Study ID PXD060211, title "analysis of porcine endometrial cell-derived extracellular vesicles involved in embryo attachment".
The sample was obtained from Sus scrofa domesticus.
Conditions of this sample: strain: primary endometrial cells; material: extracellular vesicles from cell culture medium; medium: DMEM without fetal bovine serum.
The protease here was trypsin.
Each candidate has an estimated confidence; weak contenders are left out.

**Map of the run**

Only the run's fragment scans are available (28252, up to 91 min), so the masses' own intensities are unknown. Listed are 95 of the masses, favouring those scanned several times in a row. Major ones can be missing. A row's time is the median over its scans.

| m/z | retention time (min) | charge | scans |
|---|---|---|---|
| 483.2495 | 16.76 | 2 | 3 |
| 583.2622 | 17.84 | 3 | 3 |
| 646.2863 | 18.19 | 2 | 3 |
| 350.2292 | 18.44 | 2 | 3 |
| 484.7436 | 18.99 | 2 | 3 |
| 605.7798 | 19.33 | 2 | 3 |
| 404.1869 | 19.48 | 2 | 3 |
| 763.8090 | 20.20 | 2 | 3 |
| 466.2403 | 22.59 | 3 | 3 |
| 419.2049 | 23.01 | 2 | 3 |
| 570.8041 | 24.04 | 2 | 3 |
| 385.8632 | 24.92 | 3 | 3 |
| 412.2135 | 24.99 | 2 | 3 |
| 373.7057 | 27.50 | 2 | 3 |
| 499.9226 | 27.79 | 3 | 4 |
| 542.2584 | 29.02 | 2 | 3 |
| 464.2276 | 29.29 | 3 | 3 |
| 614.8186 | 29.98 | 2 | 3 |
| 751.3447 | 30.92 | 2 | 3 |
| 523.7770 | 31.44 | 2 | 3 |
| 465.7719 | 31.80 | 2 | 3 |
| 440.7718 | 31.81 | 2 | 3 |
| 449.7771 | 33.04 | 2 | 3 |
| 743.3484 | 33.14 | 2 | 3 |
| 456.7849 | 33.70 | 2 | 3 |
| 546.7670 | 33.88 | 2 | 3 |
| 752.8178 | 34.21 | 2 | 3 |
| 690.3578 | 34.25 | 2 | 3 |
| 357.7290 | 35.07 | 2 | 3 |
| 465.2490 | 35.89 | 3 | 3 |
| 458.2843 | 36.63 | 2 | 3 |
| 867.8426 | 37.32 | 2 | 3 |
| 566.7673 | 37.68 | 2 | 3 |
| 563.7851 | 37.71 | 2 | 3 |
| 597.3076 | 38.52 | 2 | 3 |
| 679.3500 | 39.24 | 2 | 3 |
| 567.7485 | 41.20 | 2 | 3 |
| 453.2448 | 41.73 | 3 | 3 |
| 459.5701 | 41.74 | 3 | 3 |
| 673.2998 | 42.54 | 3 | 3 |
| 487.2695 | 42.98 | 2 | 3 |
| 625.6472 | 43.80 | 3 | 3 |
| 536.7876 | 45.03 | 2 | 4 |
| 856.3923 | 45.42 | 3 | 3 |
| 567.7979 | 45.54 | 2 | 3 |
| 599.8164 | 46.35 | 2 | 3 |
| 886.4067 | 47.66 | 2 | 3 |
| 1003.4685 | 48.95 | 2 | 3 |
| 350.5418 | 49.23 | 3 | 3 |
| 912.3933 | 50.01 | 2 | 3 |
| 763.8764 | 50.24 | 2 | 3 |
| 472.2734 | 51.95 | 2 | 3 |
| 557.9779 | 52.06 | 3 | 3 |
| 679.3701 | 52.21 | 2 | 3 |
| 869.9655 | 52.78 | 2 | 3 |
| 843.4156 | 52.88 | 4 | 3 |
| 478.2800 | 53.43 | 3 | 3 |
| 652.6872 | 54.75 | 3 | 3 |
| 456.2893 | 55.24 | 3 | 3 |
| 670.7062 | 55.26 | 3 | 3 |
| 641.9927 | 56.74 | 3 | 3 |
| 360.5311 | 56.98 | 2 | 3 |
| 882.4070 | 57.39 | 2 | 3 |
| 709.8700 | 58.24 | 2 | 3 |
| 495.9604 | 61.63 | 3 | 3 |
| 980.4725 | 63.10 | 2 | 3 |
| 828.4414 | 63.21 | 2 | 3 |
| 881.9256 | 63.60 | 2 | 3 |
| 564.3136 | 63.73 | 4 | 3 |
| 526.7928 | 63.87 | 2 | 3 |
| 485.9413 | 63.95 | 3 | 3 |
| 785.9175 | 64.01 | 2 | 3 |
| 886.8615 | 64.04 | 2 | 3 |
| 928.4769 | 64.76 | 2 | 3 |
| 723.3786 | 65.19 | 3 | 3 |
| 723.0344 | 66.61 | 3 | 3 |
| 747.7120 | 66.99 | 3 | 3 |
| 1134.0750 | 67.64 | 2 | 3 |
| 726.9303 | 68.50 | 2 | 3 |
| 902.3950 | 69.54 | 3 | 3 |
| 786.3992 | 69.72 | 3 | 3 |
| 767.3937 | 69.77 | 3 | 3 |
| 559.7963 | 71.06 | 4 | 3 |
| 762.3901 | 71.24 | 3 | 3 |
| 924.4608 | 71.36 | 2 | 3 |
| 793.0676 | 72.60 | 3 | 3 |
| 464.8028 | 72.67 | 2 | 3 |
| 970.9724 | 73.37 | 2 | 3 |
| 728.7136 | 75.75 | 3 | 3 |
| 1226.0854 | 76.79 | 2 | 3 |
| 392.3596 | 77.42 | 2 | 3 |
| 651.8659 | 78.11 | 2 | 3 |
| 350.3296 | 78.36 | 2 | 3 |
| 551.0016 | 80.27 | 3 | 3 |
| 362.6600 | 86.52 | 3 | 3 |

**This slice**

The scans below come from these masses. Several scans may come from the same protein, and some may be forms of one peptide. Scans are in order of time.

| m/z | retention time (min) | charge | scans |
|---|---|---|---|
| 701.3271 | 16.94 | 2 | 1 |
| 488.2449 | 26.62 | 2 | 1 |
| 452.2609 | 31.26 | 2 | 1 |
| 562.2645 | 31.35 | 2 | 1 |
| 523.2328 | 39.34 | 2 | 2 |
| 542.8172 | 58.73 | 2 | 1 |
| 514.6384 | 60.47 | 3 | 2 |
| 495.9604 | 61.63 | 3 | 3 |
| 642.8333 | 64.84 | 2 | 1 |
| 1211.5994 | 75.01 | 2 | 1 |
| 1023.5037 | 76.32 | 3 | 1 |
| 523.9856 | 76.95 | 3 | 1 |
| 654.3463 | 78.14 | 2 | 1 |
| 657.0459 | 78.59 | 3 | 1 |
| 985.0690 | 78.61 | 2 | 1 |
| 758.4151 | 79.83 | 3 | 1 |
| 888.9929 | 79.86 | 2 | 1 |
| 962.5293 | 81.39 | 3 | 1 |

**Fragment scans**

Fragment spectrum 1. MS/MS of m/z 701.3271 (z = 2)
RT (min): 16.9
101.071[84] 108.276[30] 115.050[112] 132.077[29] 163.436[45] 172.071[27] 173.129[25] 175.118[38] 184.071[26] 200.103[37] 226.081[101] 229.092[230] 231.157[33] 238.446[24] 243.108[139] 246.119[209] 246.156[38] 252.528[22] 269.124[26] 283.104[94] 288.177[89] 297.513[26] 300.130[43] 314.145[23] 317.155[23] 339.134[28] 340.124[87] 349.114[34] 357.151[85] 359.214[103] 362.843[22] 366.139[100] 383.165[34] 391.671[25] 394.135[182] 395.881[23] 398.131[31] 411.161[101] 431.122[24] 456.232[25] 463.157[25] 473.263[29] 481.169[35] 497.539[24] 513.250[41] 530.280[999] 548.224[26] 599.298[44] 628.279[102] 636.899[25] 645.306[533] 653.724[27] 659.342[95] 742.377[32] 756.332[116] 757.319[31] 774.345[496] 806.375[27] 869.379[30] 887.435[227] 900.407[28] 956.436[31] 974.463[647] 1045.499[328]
Peak annotations:
ion	m/z
y1 +R	175.118
y9	974.463
y10 +A	1045.499
b2 +NN	229.092
b3 +A	300.130
b4 +G	357.151
b3-NH3	283.104
b4-NH3	340.124
b5-NH3	411.161
AGA internal	200.103
NAG internal	243.108
NAGA internal	314.145
imm Q	101.071
First choice: NNAGAQQSPQGSSR
Chance of being right: 0.90

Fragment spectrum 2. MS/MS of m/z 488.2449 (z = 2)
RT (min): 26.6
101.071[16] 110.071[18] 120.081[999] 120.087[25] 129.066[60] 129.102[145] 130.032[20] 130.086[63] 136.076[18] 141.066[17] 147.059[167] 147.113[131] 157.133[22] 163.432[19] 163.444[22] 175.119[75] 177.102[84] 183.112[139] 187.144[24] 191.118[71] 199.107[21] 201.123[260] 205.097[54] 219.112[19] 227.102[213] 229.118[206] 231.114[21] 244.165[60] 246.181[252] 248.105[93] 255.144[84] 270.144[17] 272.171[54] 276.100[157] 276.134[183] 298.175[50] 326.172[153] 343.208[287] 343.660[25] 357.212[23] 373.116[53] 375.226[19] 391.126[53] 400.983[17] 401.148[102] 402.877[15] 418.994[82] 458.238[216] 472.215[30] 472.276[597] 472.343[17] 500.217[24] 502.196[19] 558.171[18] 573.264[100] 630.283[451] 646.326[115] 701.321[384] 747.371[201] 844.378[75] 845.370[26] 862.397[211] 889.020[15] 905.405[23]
Peak annotations:
ion	m/z
y1 +K	147.113
y2 +V	246.181
y3 +E	375.226
y4 +P	472.276
y5 +C[+71.0371]	646.326
y6 +T	747.371
y7 +D	862.397
b2 +LD	229.118
y1-H2O	129.102
y1-NH3	130.086
y3-H2O	357.212
y7-H2O	844.378
y7-NH3	845.370
a2	201.123
PEV internal	326.172
DTC[+71.0371]-H2O internal	373.116
DTC[+71.0371] internal	391.126
C[+71.0371]PE internal	401.148
C[+71.0371]PEV internal	500.217
TC[+71.0371]PE internal	502.196
First choice: LDTC[+71.0371]PEVK
Chance of being right: 0.90

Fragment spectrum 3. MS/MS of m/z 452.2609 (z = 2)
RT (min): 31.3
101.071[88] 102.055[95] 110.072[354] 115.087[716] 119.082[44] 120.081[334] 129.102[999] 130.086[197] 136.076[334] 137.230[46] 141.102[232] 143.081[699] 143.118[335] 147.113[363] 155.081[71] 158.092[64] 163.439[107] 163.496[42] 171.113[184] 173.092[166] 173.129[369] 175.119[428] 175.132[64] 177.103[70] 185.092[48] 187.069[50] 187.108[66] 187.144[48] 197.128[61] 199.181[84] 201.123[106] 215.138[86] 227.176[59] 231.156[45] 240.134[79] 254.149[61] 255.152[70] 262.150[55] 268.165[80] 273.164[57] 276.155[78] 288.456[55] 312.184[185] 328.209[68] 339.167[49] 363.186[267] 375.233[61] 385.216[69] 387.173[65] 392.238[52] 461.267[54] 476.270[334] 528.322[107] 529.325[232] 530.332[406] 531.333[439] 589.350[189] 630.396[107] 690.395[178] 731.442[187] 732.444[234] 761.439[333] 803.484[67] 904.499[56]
Peak annotations:
ion	m/z
y1 +K	147.113
y2 +E	276.155
y3 +S	363.186
y4 +L	476.270
y5 +L	589.350
y6 +T	690.395
y7 +A	761.439
b2 +AA	143.081
y1-H2O	129.102
y1-NH3	130.086
a2	115.087
imm E	102.055
First choice: AAATLLSEK
Chance of being right: 0.99

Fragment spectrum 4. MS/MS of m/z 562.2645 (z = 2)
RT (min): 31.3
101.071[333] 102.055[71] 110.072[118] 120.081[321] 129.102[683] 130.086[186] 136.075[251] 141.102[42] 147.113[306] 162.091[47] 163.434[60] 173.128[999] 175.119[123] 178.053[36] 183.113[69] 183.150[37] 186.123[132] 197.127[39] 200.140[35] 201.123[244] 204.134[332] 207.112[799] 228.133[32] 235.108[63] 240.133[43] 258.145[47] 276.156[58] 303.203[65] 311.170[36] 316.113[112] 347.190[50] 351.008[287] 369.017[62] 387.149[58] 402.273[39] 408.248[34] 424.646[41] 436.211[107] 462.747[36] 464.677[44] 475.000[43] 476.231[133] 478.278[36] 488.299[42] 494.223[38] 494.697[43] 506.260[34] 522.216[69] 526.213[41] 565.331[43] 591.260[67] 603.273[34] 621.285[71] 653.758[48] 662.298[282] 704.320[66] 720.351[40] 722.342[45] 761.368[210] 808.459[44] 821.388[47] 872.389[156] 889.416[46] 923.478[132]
Peak annotations:
ion	m/z
y1 +K	147.113
y2 +E	276.156
y3 +A	347.190
y4 +E	476.231
y5 +D	591.260
y6 +A	662.298
y7 +V	761.368
y8 +Q	889.416
b2 +SF	235.108
y1-H2O	129.102
y1-NH3	130.086
y2-H2O	258.145
y8-NH3	872.389
y8-H2O(2+)	436.211
a2	207.112
ADE internal	316.113
ADEA internal	387.149
imm Q	101.071
imm E	102.055
imm F	120.081
First choice: SFQVADEAEK
Chance of being right: 0.99
Apparently also in the isolation window: SLDDKYVVGK, 2+, precursor 562.30. Ions: b2 201.123, y2 204.134, y3 303.203, y4 402.273, y5 565.331, y7 808.459, y8 923.478

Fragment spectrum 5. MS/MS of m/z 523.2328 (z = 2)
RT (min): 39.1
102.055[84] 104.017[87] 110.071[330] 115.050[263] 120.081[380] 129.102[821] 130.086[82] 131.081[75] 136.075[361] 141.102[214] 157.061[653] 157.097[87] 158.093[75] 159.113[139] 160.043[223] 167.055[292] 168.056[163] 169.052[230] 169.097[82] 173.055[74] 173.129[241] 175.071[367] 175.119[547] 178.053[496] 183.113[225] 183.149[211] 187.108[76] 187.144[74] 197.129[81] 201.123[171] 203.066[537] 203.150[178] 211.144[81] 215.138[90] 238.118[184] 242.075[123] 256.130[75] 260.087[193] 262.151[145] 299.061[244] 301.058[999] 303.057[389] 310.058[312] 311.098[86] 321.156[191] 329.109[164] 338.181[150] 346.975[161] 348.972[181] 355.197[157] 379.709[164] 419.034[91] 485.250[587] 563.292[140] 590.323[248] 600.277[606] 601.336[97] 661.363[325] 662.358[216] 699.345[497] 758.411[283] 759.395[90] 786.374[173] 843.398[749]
Peak annotations:
ion	m/z
y1 +R	175.119
y2 +Y	338.181
y3 +F	485.250
y4 +D	600.277
y5 +V	699.345
y6 +S	786.374
y7 +G	843.398
b2 +SD	203.066
b3 +G	260.087
y1-NH3	158.093
y2-NH3	321.156
b3-H2O	242.075
b4-H2O	329.109
a2	175.071
imm F	120.081
imm Y	136.075
First choice: SDGSVDFYR
Chance of being right: 0.99

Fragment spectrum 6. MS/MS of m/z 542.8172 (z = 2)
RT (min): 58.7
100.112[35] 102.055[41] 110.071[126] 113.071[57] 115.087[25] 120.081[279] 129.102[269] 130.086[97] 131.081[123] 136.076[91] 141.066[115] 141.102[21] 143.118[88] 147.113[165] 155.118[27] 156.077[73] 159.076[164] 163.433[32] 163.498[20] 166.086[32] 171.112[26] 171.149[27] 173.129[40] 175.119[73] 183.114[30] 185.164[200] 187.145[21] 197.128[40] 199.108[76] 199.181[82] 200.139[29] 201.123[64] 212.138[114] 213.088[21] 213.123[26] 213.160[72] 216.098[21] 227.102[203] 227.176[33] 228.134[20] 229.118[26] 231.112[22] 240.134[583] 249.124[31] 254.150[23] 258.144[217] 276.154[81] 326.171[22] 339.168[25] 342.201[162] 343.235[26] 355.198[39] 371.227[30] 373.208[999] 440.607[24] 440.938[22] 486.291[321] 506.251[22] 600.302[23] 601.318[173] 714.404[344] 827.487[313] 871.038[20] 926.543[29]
Peak annotations:
ion	m/z
y1 +K	147.113
y2 +E	276.154
y3 +P	373.208
y4 +L	486.291
y5 +D	601.318
y6 +L	714.404
y7 +L	827.487
b2 +GT	159.076
b3 +V	258.144
b4 +L	371.227
y1-H2O	129.102
y1-NH3	130.086
y3-H2O	355.198
b2-H2O	141.066
b3-H2O	240.134
a2	131.081
a4	343.235
TV-CO internal	173.129
TV-H2O internal	183.114
VL-CO internal	185.164
PE-CO internal	199.108
LL-CO internal	199.181
TV internal	201.123
VL internal	213.160
PE internal	227.102
LL internal	227.176
LD internal	229.118
DLP internal	326.171
LLD internal	342.201
imm E	102.055
First choice: GTVLLDLPEK
Chance of being right: 0.99

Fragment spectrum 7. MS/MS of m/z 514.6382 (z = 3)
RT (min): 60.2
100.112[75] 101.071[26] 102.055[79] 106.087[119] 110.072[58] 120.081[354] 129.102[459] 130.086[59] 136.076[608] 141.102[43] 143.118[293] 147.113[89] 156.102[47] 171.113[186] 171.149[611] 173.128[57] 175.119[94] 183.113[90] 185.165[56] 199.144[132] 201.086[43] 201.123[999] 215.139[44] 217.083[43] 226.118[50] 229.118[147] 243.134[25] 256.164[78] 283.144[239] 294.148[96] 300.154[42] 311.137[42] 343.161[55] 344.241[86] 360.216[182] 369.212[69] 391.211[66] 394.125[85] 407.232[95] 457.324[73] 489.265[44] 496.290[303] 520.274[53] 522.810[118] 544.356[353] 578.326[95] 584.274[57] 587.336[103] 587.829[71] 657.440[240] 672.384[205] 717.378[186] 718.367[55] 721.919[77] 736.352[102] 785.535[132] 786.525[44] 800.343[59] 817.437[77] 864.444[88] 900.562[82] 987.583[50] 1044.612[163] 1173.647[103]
Peak annotations: no assignments
First choice: no reliable match

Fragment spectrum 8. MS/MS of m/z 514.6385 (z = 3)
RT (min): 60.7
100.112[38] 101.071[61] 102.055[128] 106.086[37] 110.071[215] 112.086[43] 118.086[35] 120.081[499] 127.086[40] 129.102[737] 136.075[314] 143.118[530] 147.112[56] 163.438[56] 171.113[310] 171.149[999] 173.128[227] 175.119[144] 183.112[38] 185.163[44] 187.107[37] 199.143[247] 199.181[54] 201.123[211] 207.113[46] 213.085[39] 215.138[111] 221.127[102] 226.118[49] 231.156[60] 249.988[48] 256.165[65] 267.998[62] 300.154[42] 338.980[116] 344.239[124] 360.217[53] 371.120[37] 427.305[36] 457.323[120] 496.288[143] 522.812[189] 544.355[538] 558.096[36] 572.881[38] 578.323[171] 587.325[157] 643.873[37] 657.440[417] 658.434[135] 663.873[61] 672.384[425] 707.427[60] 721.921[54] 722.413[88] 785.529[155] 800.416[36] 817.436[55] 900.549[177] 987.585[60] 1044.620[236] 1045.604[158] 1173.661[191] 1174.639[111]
Peak annotations: no assignments
First choice: no reliable match

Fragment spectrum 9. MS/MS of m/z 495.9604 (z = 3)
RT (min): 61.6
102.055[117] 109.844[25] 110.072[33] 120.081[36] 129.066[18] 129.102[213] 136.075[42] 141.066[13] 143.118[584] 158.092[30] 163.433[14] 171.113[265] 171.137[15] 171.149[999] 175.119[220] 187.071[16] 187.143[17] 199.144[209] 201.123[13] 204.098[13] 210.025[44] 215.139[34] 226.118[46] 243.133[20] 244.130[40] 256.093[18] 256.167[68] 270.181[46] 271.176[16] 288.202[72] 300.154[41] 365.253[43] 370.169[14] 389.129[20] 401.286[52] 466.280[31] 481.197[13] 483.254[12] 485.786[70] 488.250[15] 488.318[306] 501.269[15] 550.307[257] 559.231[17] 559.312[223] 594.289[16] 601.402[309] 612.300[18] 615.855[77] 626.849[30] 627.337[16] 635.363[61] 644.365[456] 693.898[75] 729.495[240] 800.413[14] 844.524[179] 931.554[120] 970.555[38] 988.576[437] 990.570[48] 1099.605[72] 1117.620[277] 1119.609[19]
Peak annotations:
ion	m/z
y1 +R	175.119
y2 +L	288.202
y3 +I	401.286
y4 +S	488.318
y5 +L	601.402
y6 +K	729.495
y6(2+)	365.253
y7 +D	844.524
y8 +S	931.554
y8(2+)	466.280
y9 +G	988.576
y10 +E	1117.620
y10(2+)	559.312
y11(2+) +L	615.855
y12(2+) +G	644.365
y13(2+) +V	693.898
b2 +VV	199.144
b3 +G	256.167
y1-NH3	158.092
y2-NH3	271.176
y9-H2O(2+)	485.786
y10-H2O	1099.605
y10-H2O(2+)	550.307
y12-H2O(2+)	635.363
a2	171.149
GL-CO internal	143.118
GL internal	171.113
EG internal	187.071
LS internal	201.123
LE-CO internal	215.139
LE internal	243.133
DK internal	244.130
VGL internal	270.181
GLE internal	300.154
EGSD internal	389.129
imm E	102.055
First choice: VVGLEGSDKLSILR
Chance of being right: 0.99

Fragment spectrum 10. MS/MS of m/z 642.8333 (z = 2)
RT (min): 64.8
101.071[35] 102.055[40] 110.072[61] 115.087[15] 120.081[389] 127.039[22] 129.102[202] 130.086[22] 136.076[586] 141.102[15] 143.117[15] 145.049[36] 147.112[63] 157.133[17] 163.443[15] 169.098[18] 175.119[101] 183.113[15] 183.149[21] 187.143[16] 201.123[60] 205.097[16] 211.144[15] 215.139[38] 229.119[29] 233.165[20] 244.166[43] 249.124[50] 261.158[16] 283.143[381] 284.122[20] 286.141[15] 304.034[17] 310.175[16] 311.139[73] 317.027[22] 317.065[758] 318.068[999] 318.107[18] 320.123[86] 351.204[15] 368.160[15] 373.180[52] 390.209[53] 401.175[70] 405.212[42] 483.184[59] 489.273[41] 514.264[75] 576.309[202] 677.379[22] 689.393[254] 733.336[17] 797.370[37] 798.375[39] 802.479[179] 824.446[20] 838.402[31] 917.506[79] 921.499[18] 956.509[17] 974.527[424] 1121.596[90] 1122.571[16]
Peak annotations:
ion	m/z
y1 +R	175.119
y3 +SQ	390.209
y4 +V	489.273
y5 +S	576.309
y6 +I	689.393
y7 +I	802.479
y8 +D	917.506
y9 +G	974.527
y10 +F	1121.596
b2 +YF	311.139
b3 +G	368.160
b4 +D	483.184
y3-NH3	373.180
y9-H2O	956.509
a2	283.143
IS-H2O internal	183.113
IS internal	201.123
FG internal	205.097
DI internal	229.119
GDI internal	286.141
FGD internal	320.123
imm Q	101.071
imm F	120.081
imm Y	136.076
First choice: YFGDIISVSQR
Chance of being right: 0.99

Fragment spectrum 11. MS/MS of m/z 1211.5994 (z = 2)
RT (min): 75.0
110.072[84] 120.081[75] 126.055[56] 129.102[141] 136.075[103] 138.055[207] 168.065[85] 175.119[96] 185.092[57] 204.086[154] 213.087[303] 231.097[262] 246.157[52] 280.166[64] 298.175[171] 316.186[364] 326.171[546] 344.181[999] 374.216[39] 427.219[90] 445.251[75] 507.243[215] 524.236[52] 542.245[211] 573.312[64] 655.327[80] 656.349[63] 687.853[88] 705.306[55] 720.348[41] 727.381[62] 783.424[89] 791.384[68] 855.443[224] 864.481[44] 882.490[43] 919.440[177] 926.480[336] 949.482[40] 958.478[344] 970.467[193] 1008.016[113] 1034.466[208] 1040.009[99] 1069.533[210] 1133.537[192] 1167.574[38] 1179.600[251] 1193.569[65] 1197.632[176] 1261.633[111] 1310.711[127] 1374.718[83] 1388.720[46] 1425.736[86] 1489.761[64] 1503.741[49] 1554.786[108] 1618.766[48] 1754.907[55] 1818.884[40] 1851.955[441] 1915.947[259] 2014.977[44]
Peak annotations:
ion	m/z
y1 +R	175.119
y2 +A	246.157
y3 +Q	374.216
y4 +A	445.251
y5 +Q	573.312
y6 +M[Oxidation]	720.348
y7 +A	791.384
y8 +Q	919.440
y9 +D	1034.466
y10 +V	1133.537
y11 +K	1261.633
y12 +L	1374.718
y12(2+)	687.853
y13 +D	1489.761
y14 +E	1618.766
y16 +SL	1818.884
y17 +P	1915.947
y17(2+)	958.478
y18(2+) +Y	1040.009
b2 +[Acetyl]-ST	231.097
b3 +L	344.181
b4 +Y	507.243
b12	1388.720
b13 +D	1503.741
y6-CH4SO	656.349
y7-CH4SO	727.381
y8-CH4SO	855.443
y9-CH4SO	970.467
y10-CH4SO	1069.533
y11-CH4SO	1197.632
y12-CH4SO	1310.711
y13-CH4SO	1425.736
y14-CH4SO	1554.786
y16-CH4SO	1754.907
y17-CH4SO	1851.955
y17-CH4SO(2+)	926.480
y17-H2O(2+)	949.482
y18-CH4SO(2+)	1008.016
b2-H2O	213.087
b3-H2O	326.171
a3	316.186
p-CH4SO(2+)	1179.600
PS internal	185.092
PSL-H2O internal	280.166
PSL internal	298.175
PSLE internal	427.219
PSLED internal	542.245
PSLEDL internal	655.327
imm Y	136.075
First choice: [Acetyl]-STLYPSLEDLKVDQAM[Oxidation]QAQAR
Chance of being right: 0.99

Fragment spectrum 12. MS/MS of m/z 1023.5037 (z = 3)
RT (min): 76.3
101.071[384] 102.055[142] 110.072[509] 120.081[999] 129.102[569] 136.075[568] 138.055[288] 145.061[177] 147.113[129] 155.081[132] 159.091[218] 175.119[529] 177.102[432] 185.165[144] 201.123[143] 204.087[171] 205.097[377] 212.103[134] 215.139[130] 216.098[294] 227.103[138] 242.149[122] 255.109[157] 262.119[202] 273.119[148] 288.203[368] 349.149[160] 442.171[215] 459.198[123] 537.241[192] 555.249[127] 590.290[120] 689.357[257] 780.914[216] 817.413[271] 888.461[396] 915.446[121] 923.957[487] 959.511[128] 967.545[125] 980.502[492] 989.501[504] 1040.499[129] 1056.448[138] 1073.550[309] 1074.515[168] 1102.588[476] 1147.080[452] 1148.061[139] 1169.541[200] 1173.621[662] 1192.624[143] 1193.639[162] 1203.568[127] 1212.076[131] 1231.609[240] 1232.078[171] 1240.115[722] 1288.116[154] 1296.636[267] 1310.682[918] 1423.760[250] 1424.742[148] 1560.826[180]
Peak annotations:
ion	m/z
y1 +R	175.119
y2 +L	288.203
y6	689.357
y7 +Q	817.413
y8 +A	888.461
y9 +T	989.501
y10 +L	1102.588
y11 +A	1173.621
y12 +H	1310.682
y13 +I	1423.760
y14 +H	1560.826
y14(2+)	780.914
y17(2+) +GND	923.957
y18(2+) +L	980.502
y19(2+) +W	1073.550
y20(2+) +F	1147.080
y22(2+) +GE	1240.115
y23(2+) +L	1296.636
b2 +GF	205.097
b3 +G	262.119
b4 +S	349.149
b6 +QL	590.290
b19(2+)	1040.499
y17-NH3(2+)	915.446
y22-NH3(2+)	1231.609
b5-H2O	459.198
a2	177.102
GS internal	145.061
LT internal	215.139
SQ internal	216.098
QL internal	242.149
GSQ-H2O internal	255.109
GSQ internal	273.119
imm Q	101.071
imm E	102.055
imm H	110.072
imm F	120.081
imm W	159.091
First choice: GFGSQLGEFWLGNDHIHALTAQGTNELR
Chance of being right: 0.99

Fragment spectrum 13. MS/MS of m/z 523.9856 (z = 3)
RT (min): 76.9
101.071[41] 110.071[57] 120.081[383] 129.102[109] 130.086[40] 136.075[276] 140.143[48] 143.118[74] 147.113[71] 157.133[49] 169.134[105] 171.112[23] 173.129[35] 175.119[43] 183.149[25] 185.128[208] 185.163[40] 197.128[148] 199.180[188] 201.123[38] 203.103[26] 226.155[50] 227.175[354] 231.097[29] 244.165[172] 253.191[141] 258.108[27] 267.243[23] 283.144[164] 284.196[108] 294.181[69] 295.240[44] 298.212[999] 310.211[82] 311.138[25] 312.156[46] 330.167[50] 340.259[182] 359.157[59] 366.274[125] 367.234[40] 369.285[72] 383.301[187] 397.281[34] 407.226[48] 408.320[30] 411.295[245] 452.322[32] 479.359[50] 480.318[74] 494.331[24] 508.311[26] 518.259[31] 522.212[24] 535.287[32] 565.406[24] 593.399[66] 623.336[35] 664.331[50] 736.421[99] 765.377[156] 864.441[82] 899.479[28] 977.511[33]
Peak annotations:
ion	m/z
y1 +K	147.113
y2 +P	244.165
y3 +Y	407.226
y4 +Q	535.287
y5 +E	664.331
y6 +T	765.377
y7 +V	864.441
b2 +IL	227.175
b3 +G	284.196
b4 +I	397.281
b5 +P	494.331
b6 +V	593.399
y1-H2O	129.102
y1-NH3	130.086
y2-H2O	226.155
y4-NH3	518.259
a2	199.180
a4	369.285
a6	565.406
IPV internal	310.211
VTE-H2O internal	312.156
VTE internal	330.167
TEQ internal	359.157
GIPV internal	367.234
imm Q	101.071
imm Y	136.075
First choice: ILGIPVIVTEQYPK
Chance of being right: 0.90

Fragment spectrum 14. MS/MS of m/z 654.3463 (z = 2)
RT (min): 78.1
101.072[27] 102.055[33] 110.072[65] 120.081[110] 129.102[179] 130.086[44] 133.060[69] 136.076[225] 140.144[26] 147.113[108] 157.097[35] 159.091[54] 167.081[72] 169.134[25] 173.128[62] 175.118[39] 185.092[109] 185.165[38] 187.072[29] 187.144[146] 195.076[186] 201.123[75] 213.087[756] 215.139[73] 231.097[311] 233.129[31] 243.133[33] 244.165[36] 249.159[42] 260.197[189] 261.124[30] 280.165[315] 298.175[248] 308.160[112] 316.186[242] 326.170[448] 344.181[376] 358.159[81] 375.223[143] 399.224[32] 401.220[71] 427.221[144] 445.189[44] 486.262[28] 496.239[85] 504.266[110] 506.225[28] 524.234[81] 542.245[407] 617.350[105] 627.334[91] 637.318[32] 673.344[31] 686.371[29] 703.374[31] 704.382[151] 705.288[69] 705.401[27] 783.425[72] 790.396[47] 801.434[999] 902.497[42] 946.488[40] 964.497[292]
Compared with scan 11, the neutral mass is about 1114.51 Da lighter. The peaks in common include scan 11's b2 and b3. Shifted by that mass, divided by the ion's charge: that scan's y14 to 504.266 (y4 here), y16 to 704.382 (y6 here), y17 to 801.434 (y7 here), y17(2+) to 401.220 (y7(2+) here).
Peak annotations:
ion	m/z
y1 +K	147.113
y2 +L	260.197
y3 +D	375.223
y4 +E	504.266
y5 +L	617.350
y6 +S	704.382
y7 +P	801.434
y7(2+)	401.220
y8 +Y	964.497
b2 +[Acetyl]-ST	231.097
b3 +L	344.181
y1-H2O	129.102
y1-NH3	130.086
y6-H2O	686.371
y7-H2O	783.425
y8-H2O	946.488
b2-H2O	213.087
b3-H2O	326.170
a1	102.055
a3	316.186
PS-CO internal	157.097
PS-H2O internal	167.081
SL-CO internal	173.128
PS internal	185.092
TL-CO internal	187.144
SL internal	201.123
TL internal	215.139
YP-CO internal	233.129
LE internal	243.133
YP internal	261.124
PSL-H2O internal	280.165
PSL internal	298.175
LED internal	358.159
PSLE internal	427.221
SLED internal	445.189
PSLED internal	542.245
imm Y	136.076
First choice: [Acetyl]-STLYPSLEDLK
Chance of being right: 0.90

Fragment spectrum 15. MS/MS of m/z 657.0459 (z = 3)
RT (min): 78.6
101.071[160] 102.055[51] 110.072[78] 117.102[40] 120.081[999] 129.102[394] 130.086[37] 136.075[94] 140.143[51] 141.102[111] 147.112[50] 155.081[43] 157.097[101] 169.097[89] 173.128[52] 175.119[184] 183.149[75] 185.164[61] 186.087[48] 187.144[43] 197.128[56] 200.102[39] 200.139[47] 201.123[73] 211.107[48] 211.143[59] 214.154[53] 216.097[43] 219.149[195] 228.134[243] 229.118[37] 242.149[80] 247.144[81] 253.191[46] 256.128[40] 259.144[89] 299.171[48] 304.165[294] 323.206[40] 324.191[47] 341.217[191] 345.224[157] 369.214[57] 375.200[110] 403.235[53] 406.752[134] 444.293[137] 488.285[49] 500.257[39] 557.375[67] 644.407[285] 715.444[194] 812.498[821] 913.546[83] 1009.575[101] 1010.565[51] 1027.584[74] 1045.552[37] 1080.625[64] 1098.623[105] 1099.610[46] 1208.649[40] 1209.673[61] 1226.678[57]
Peak annotations:
ion	m/z
y1 +R	175.119
y3 +GL	345.224
y4 +V	444.293
y5 +L	557.375
y6 +S	644.407
y7 +A	715.444
y8 +P	812.498
y8(2+)	406.752
y9 +T	913.546
y10 +N	1027.584
y11 +A	1098.623
y12 +Q	1226.678
b2 +GV	157.097
b3 +F	304.165
b4 +V	403.235
y10-H2O	1009.575
y10-NH3	1010.565
a2	129.102
PA-CO internal	141.102
PA internal	169.097
SL-CO internal	173.128
AN internal	186.087
QA internal	200.102
VQ-CO internal	200.139
SL internal	201.123
QL-CO internal	214.154
NT internal	216.097
VF-CO internal	219.149
VQ internal	228.134
QL internal	242.149
VF internal	247.144
PAS internal	256.128
VQA internal	299.171
VQL internal	341.217
PASL internal	369.214
FVQ internal	375.200
FVQL internal	488.285
imm Q	101.071
imm F	120.081
First choice: GVFVQLVQANTPASLVGLR
Chance of being right: 0.99

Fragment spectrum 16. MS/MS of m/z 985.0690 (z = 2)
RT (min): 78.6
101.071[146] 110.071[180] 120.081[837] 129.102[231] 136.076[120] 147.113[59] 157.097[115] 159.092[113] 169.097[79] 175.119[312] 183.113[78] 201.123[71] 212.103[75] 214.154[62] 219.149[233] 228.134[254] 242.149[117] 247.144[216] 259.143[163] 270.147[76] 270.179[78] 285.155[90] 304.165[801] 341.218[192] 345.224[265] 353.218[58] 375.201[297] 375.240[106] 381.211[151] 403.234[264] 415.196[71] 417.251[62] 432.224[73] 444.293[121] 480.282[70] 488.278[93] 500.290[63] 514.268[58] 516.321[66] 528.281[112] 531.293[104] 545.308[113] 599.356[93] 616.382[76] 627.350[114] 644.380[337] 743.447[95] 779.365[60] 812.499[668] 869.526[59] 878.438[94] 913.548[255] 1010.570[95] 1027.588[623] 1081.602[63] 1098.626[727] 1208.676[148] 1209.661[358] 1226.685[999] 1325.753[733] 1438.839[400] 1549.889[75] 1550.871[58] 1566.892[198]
Same neutral mass as scan 15, in a different charge state and at about the same time. Shared peaks include that scan's y1, y3, y4, y8, y9, y10, y11 and y12.
Peak annotations:
ion	m/z
y1 +R	175.119
y3 +GL	345.224
y4 +V	444.293
y8	812.499
y9 +T	913.548
y10 +N	1027.588
y11 +A	1098.626
y12 +Q	1226.685
y13 +V	1325.753
y14 +L	1438.839
y15 +Q	1566.892
b2 +GV	157.097
b3 +F	304.165
b4 +V	403.234
b5 +Q	531.293
b6 +L	644.380
b7 +V	743.447
y10-NH3	1010.570
y11-NH3	1081.602
y12-H2O	1208.676
y12-NH3	1209.661
b5-NH3	514.268
b6-NH3	627.350
a2	129.102
a4	375.240
a6	616.382
PA internal	169.097
SL-H2O internal	183.113
SL internal	201.123
QL-CO internal	214.154
VF-CO internal	219.149
VQ internal	228.134
QL internal	242.149
VF internal	247.144
TPA internal	270.147
LVG internal	270.179
VQL internal	341.218
FVQ internal	375.201
QANT internal	415.196
imm Q	101.071
imm F	120.081
First choice: GVFVQLVQANTPASLVGLR
Chance of being right: 0.99

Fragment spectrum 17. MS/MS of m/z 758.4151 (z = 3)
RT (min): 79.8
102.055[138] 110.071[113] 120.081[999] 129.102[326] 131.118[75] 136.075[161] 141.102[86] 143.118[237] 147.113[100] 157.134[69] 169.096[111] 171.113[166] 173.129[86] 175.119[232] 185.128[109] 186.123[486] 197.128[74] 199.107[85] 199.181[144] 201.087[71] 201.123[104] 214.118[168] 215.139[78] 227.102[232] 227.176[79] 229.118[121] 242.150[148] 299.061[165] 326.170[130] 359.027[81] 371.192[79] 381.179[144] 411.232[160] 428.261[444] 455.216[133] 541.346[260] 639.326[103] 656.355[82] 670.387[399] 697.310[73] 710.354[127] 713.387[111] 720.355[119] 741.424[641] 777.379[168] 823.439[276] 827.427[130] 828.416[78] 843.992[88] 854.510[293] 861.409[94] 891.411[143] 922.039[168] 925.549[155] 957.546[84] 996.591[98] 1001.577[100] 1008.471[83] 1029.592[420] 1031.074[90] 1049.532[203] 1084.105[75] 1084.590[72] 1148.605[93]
Peak annotations:
ion	m/z
y1 +R	175.119
y4 +PGV	428.261
y5 +I	541.346
y6 +E	670.387
y7 +A	741.424
y8 +L	854.510
y9 +A	925.549
y10 +A	996.591
b6	710.354
b7 +L	823.439
b9 +PE	1049.532
b10 +V	1148.605
b11(2+) +E	639.326
y4-NH3	411.232
AL-CO internal	157.134
AL internal	185.128
PE-CO internal	199.107
EA internal	201.087
EV-CO internal	201.123
PE internal	227.102
EV internal	229.118
PEV internal	326.170
VEAA internal	371.192
PEVE internal	455.216
imm E	102.055
imm F	120.081
First choice: TKFSM[Oxidation]VLPEVEAALAEIPGVR
Chance of being right: 0.99
Apparently also in the isolation window: AVANETGAFFFLINGPEIM[Oxidation]SK, 3+, precursor 758.05. Ions: y1 147.113, b2 171.113, b3 242.150, y3 381.179, y6 720.355, y7 777.379, b9 861.409

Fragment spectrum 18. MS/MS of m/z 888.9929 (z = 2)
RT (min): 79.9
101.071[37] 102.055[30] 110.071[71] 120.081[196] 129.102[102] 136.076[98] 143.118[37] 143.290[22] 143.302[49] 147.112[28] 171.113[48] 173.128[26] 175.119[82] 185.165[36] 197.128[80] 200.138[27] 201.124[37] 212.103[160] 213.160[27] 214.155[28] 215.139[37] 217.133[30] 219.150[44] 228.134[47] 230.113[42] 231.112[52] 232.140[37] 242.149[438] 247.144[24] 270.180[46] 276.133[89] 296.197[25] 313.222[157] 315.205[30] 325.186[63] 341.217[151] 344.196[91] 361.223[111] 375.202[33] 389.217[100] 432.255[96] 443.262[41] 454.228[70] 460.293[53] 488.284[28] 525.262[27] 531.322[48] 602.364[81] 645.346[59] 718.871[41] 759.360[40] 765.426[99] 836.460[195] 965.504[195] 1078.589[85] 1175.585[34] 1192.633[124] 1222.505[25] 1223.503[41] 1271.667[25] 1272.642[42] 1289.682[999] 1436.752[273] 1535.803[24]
Peak annotations:
ion	m/z
y1 +R	175.119
y2 +G	232.140
y4 +SL	432.255
y5 +V	531.322
y6 +A	602.364
y7 +Y	765.426
y8 +A	836.460
y9 +E	965.504
y10 +L	1078.589
y11 +N	1192.633
y12 +P	1289.682
y12(2+)	645.346
y13 +F	1436.752
b3 +AGL	242.149
b4 +V	341.217
b5 +F	488.284
y12-H2O	1271.667
a2	101.071
a3	214.155
a4	313.222
a5	460.293
GL-CO internal	143.118
GL internal	171.113
SL-CO internal	173.128
LV-CO internal	185.165
NL-CO internal	200.138
SL internal	201.124
PN internal	212.103
LV internal	213.160
VF-CO internal	219.150
NL internal	228.134
VF internal	247.144
GLV internal	270.180
PNL internal	325.186
VFP internal	344.196
PNLE internal	454.228
PNLEA internal	525.262
imm E	102.055
imm F	120.081
imm Y	136.076
First choice: AGLVFPNLEAYAVSLGR
Chance of being right: 0.90

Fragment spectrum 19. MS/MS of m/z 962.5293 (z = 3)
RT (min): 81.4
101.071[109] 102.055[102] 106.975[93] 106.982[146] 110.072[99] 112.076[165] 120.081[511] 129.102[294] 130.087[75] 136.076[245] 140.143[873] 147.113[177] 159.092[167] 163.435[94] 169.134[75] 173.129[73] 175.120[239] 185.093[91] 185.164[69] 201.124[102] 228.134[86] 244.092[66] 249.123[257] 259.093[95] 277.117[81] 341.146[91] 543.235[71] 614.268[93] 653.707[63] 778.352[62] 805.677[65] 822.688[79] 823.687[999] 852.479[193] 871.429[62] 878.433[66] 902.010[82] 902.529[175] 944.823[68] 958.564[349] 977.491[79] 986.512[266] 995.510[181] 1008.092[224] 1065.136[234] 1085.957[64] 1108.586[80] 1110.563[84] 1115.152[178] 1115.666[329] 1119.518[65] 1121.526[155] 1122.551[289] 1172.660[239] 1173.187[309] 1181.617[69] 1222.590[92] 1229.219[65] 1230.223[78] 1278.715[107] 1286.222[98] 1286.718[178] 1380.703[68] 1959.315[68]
Peak annotations:
ion	m/z
y1 +R	175.120
y15(2+)	852.479
y16(2+) +V	902.010
y17(2+) +L	958.564
y18(2+) +V	1008.092
y20(2+) +TL	1115.152
y21(2+) +D	1172.660
y22(2+) +L	1229.219
y23(2+) +N[Deamidated]	1286.718
b2 +SP	185.093
imm Q	101.071
imm E	102.055
imm F	120.081
First choice: SPEN[Deamidated]LDTLVLVGQVSFLERPVLGFVR
Chance of being right: 0.80
Could also be: SPENLDTLVLVGQVSFLERPVLGFVR isolated at M+1 (confidence 0.05)

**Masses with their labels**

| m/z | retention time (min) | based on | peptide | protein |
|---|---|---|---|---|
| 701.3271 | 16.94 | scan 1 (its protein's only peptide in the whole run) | NNAGAQQSPQGSSR | DCAF4 (rests on one peptide) |
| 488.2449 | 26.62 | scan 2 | LDTC[+71.0371]PEVK | FCN2 |
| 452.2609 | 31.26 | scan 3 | AAATLLSEK | SLC4A1 |
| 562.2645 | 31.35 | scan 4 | SFQVADEAEK | FCN2 |
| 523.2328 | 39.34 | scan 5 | SDGSVDFYR | FCN2 (or a close relative) |
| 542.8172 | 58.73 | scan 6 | GTVLLDLPEK | SLC4A1 |
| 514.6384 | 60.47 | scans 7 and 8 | unknown | - |
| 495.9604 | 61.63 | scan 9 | VVGLEGSDKLSILR | FCN2 (or a close relative) |
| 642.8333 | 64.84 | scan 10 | YFGDIISVSQR | ISOC1 |
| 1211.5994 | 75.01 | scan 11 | [Acetyl]-STLYPSLEDLKVDQAM[Oxidation]QAQAR | PDZ domain-containing protein (A0A8D0UY02) |
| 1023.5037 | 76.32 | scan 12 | GFGSQLGEFWLGNDHIHALTAQGTNELR | FCN2 |
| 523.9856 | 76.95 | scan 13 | ILGIPVIVTEQYPK | ISOC1 |
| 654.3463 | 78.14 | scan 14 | [Acetyl]-STLYPSLEDLK | PDZ domain-containing protein (A0A8D0UY02) |
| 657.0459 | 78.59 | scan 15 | GVFVQLVQANTPASLVGLR | PDZ domain-containing protein (A0A8D0UY02) |
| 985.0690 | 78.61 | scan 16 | GVFVQLVQANTPASLVGLR | PDZ domain-containing protein (A0A8D0UY02) |
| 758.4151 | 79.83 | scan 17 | TKFSM[Oxidation]VLPEVEAALAEIPGVR | ISOC1 |
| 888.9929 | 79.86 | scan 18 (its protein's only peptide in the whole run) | AGLVFPNLEAYAVSLGR | ST6GALNAC6 (rests on one peptide) |
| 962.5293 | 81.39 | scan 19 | SPEN[Deamidated]LDTLVLVGQVSFLERPVLGFVR (uncertain) | SLC4A1 |

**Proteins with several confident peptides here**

- Scans 2, 4, 5, 9 and 12: 5 peptides of Ficolin-2 (FCN2, Q29041). These scans cover residues 27-48, 159-167, 175-202 and 219-228 of its 323 residues. 2 of the peptides could also come from a close relative.
- Scans 3, 6 and 19: 3 peptides of Anion exchange protein (SLC4A1, A0A8D0QBD2). These scans cover residues 129-138, 230-255 and 306-314 of its 930 residues.
- Scans 10, 13 and 17: 3 peptides of Isochorismatase domain-containing protein 1 (ISOC1, A0A5G2QNV7). These scans cover residues 131-141, 182-195 and 216-236 of its 331 residues.
- Scans 11, 14, 15 and 16: 3 peptides of PDZ domain-containing protein (A0A8D0UY02). These scans cover residues 2-22 and 128-146 of its 291 residues.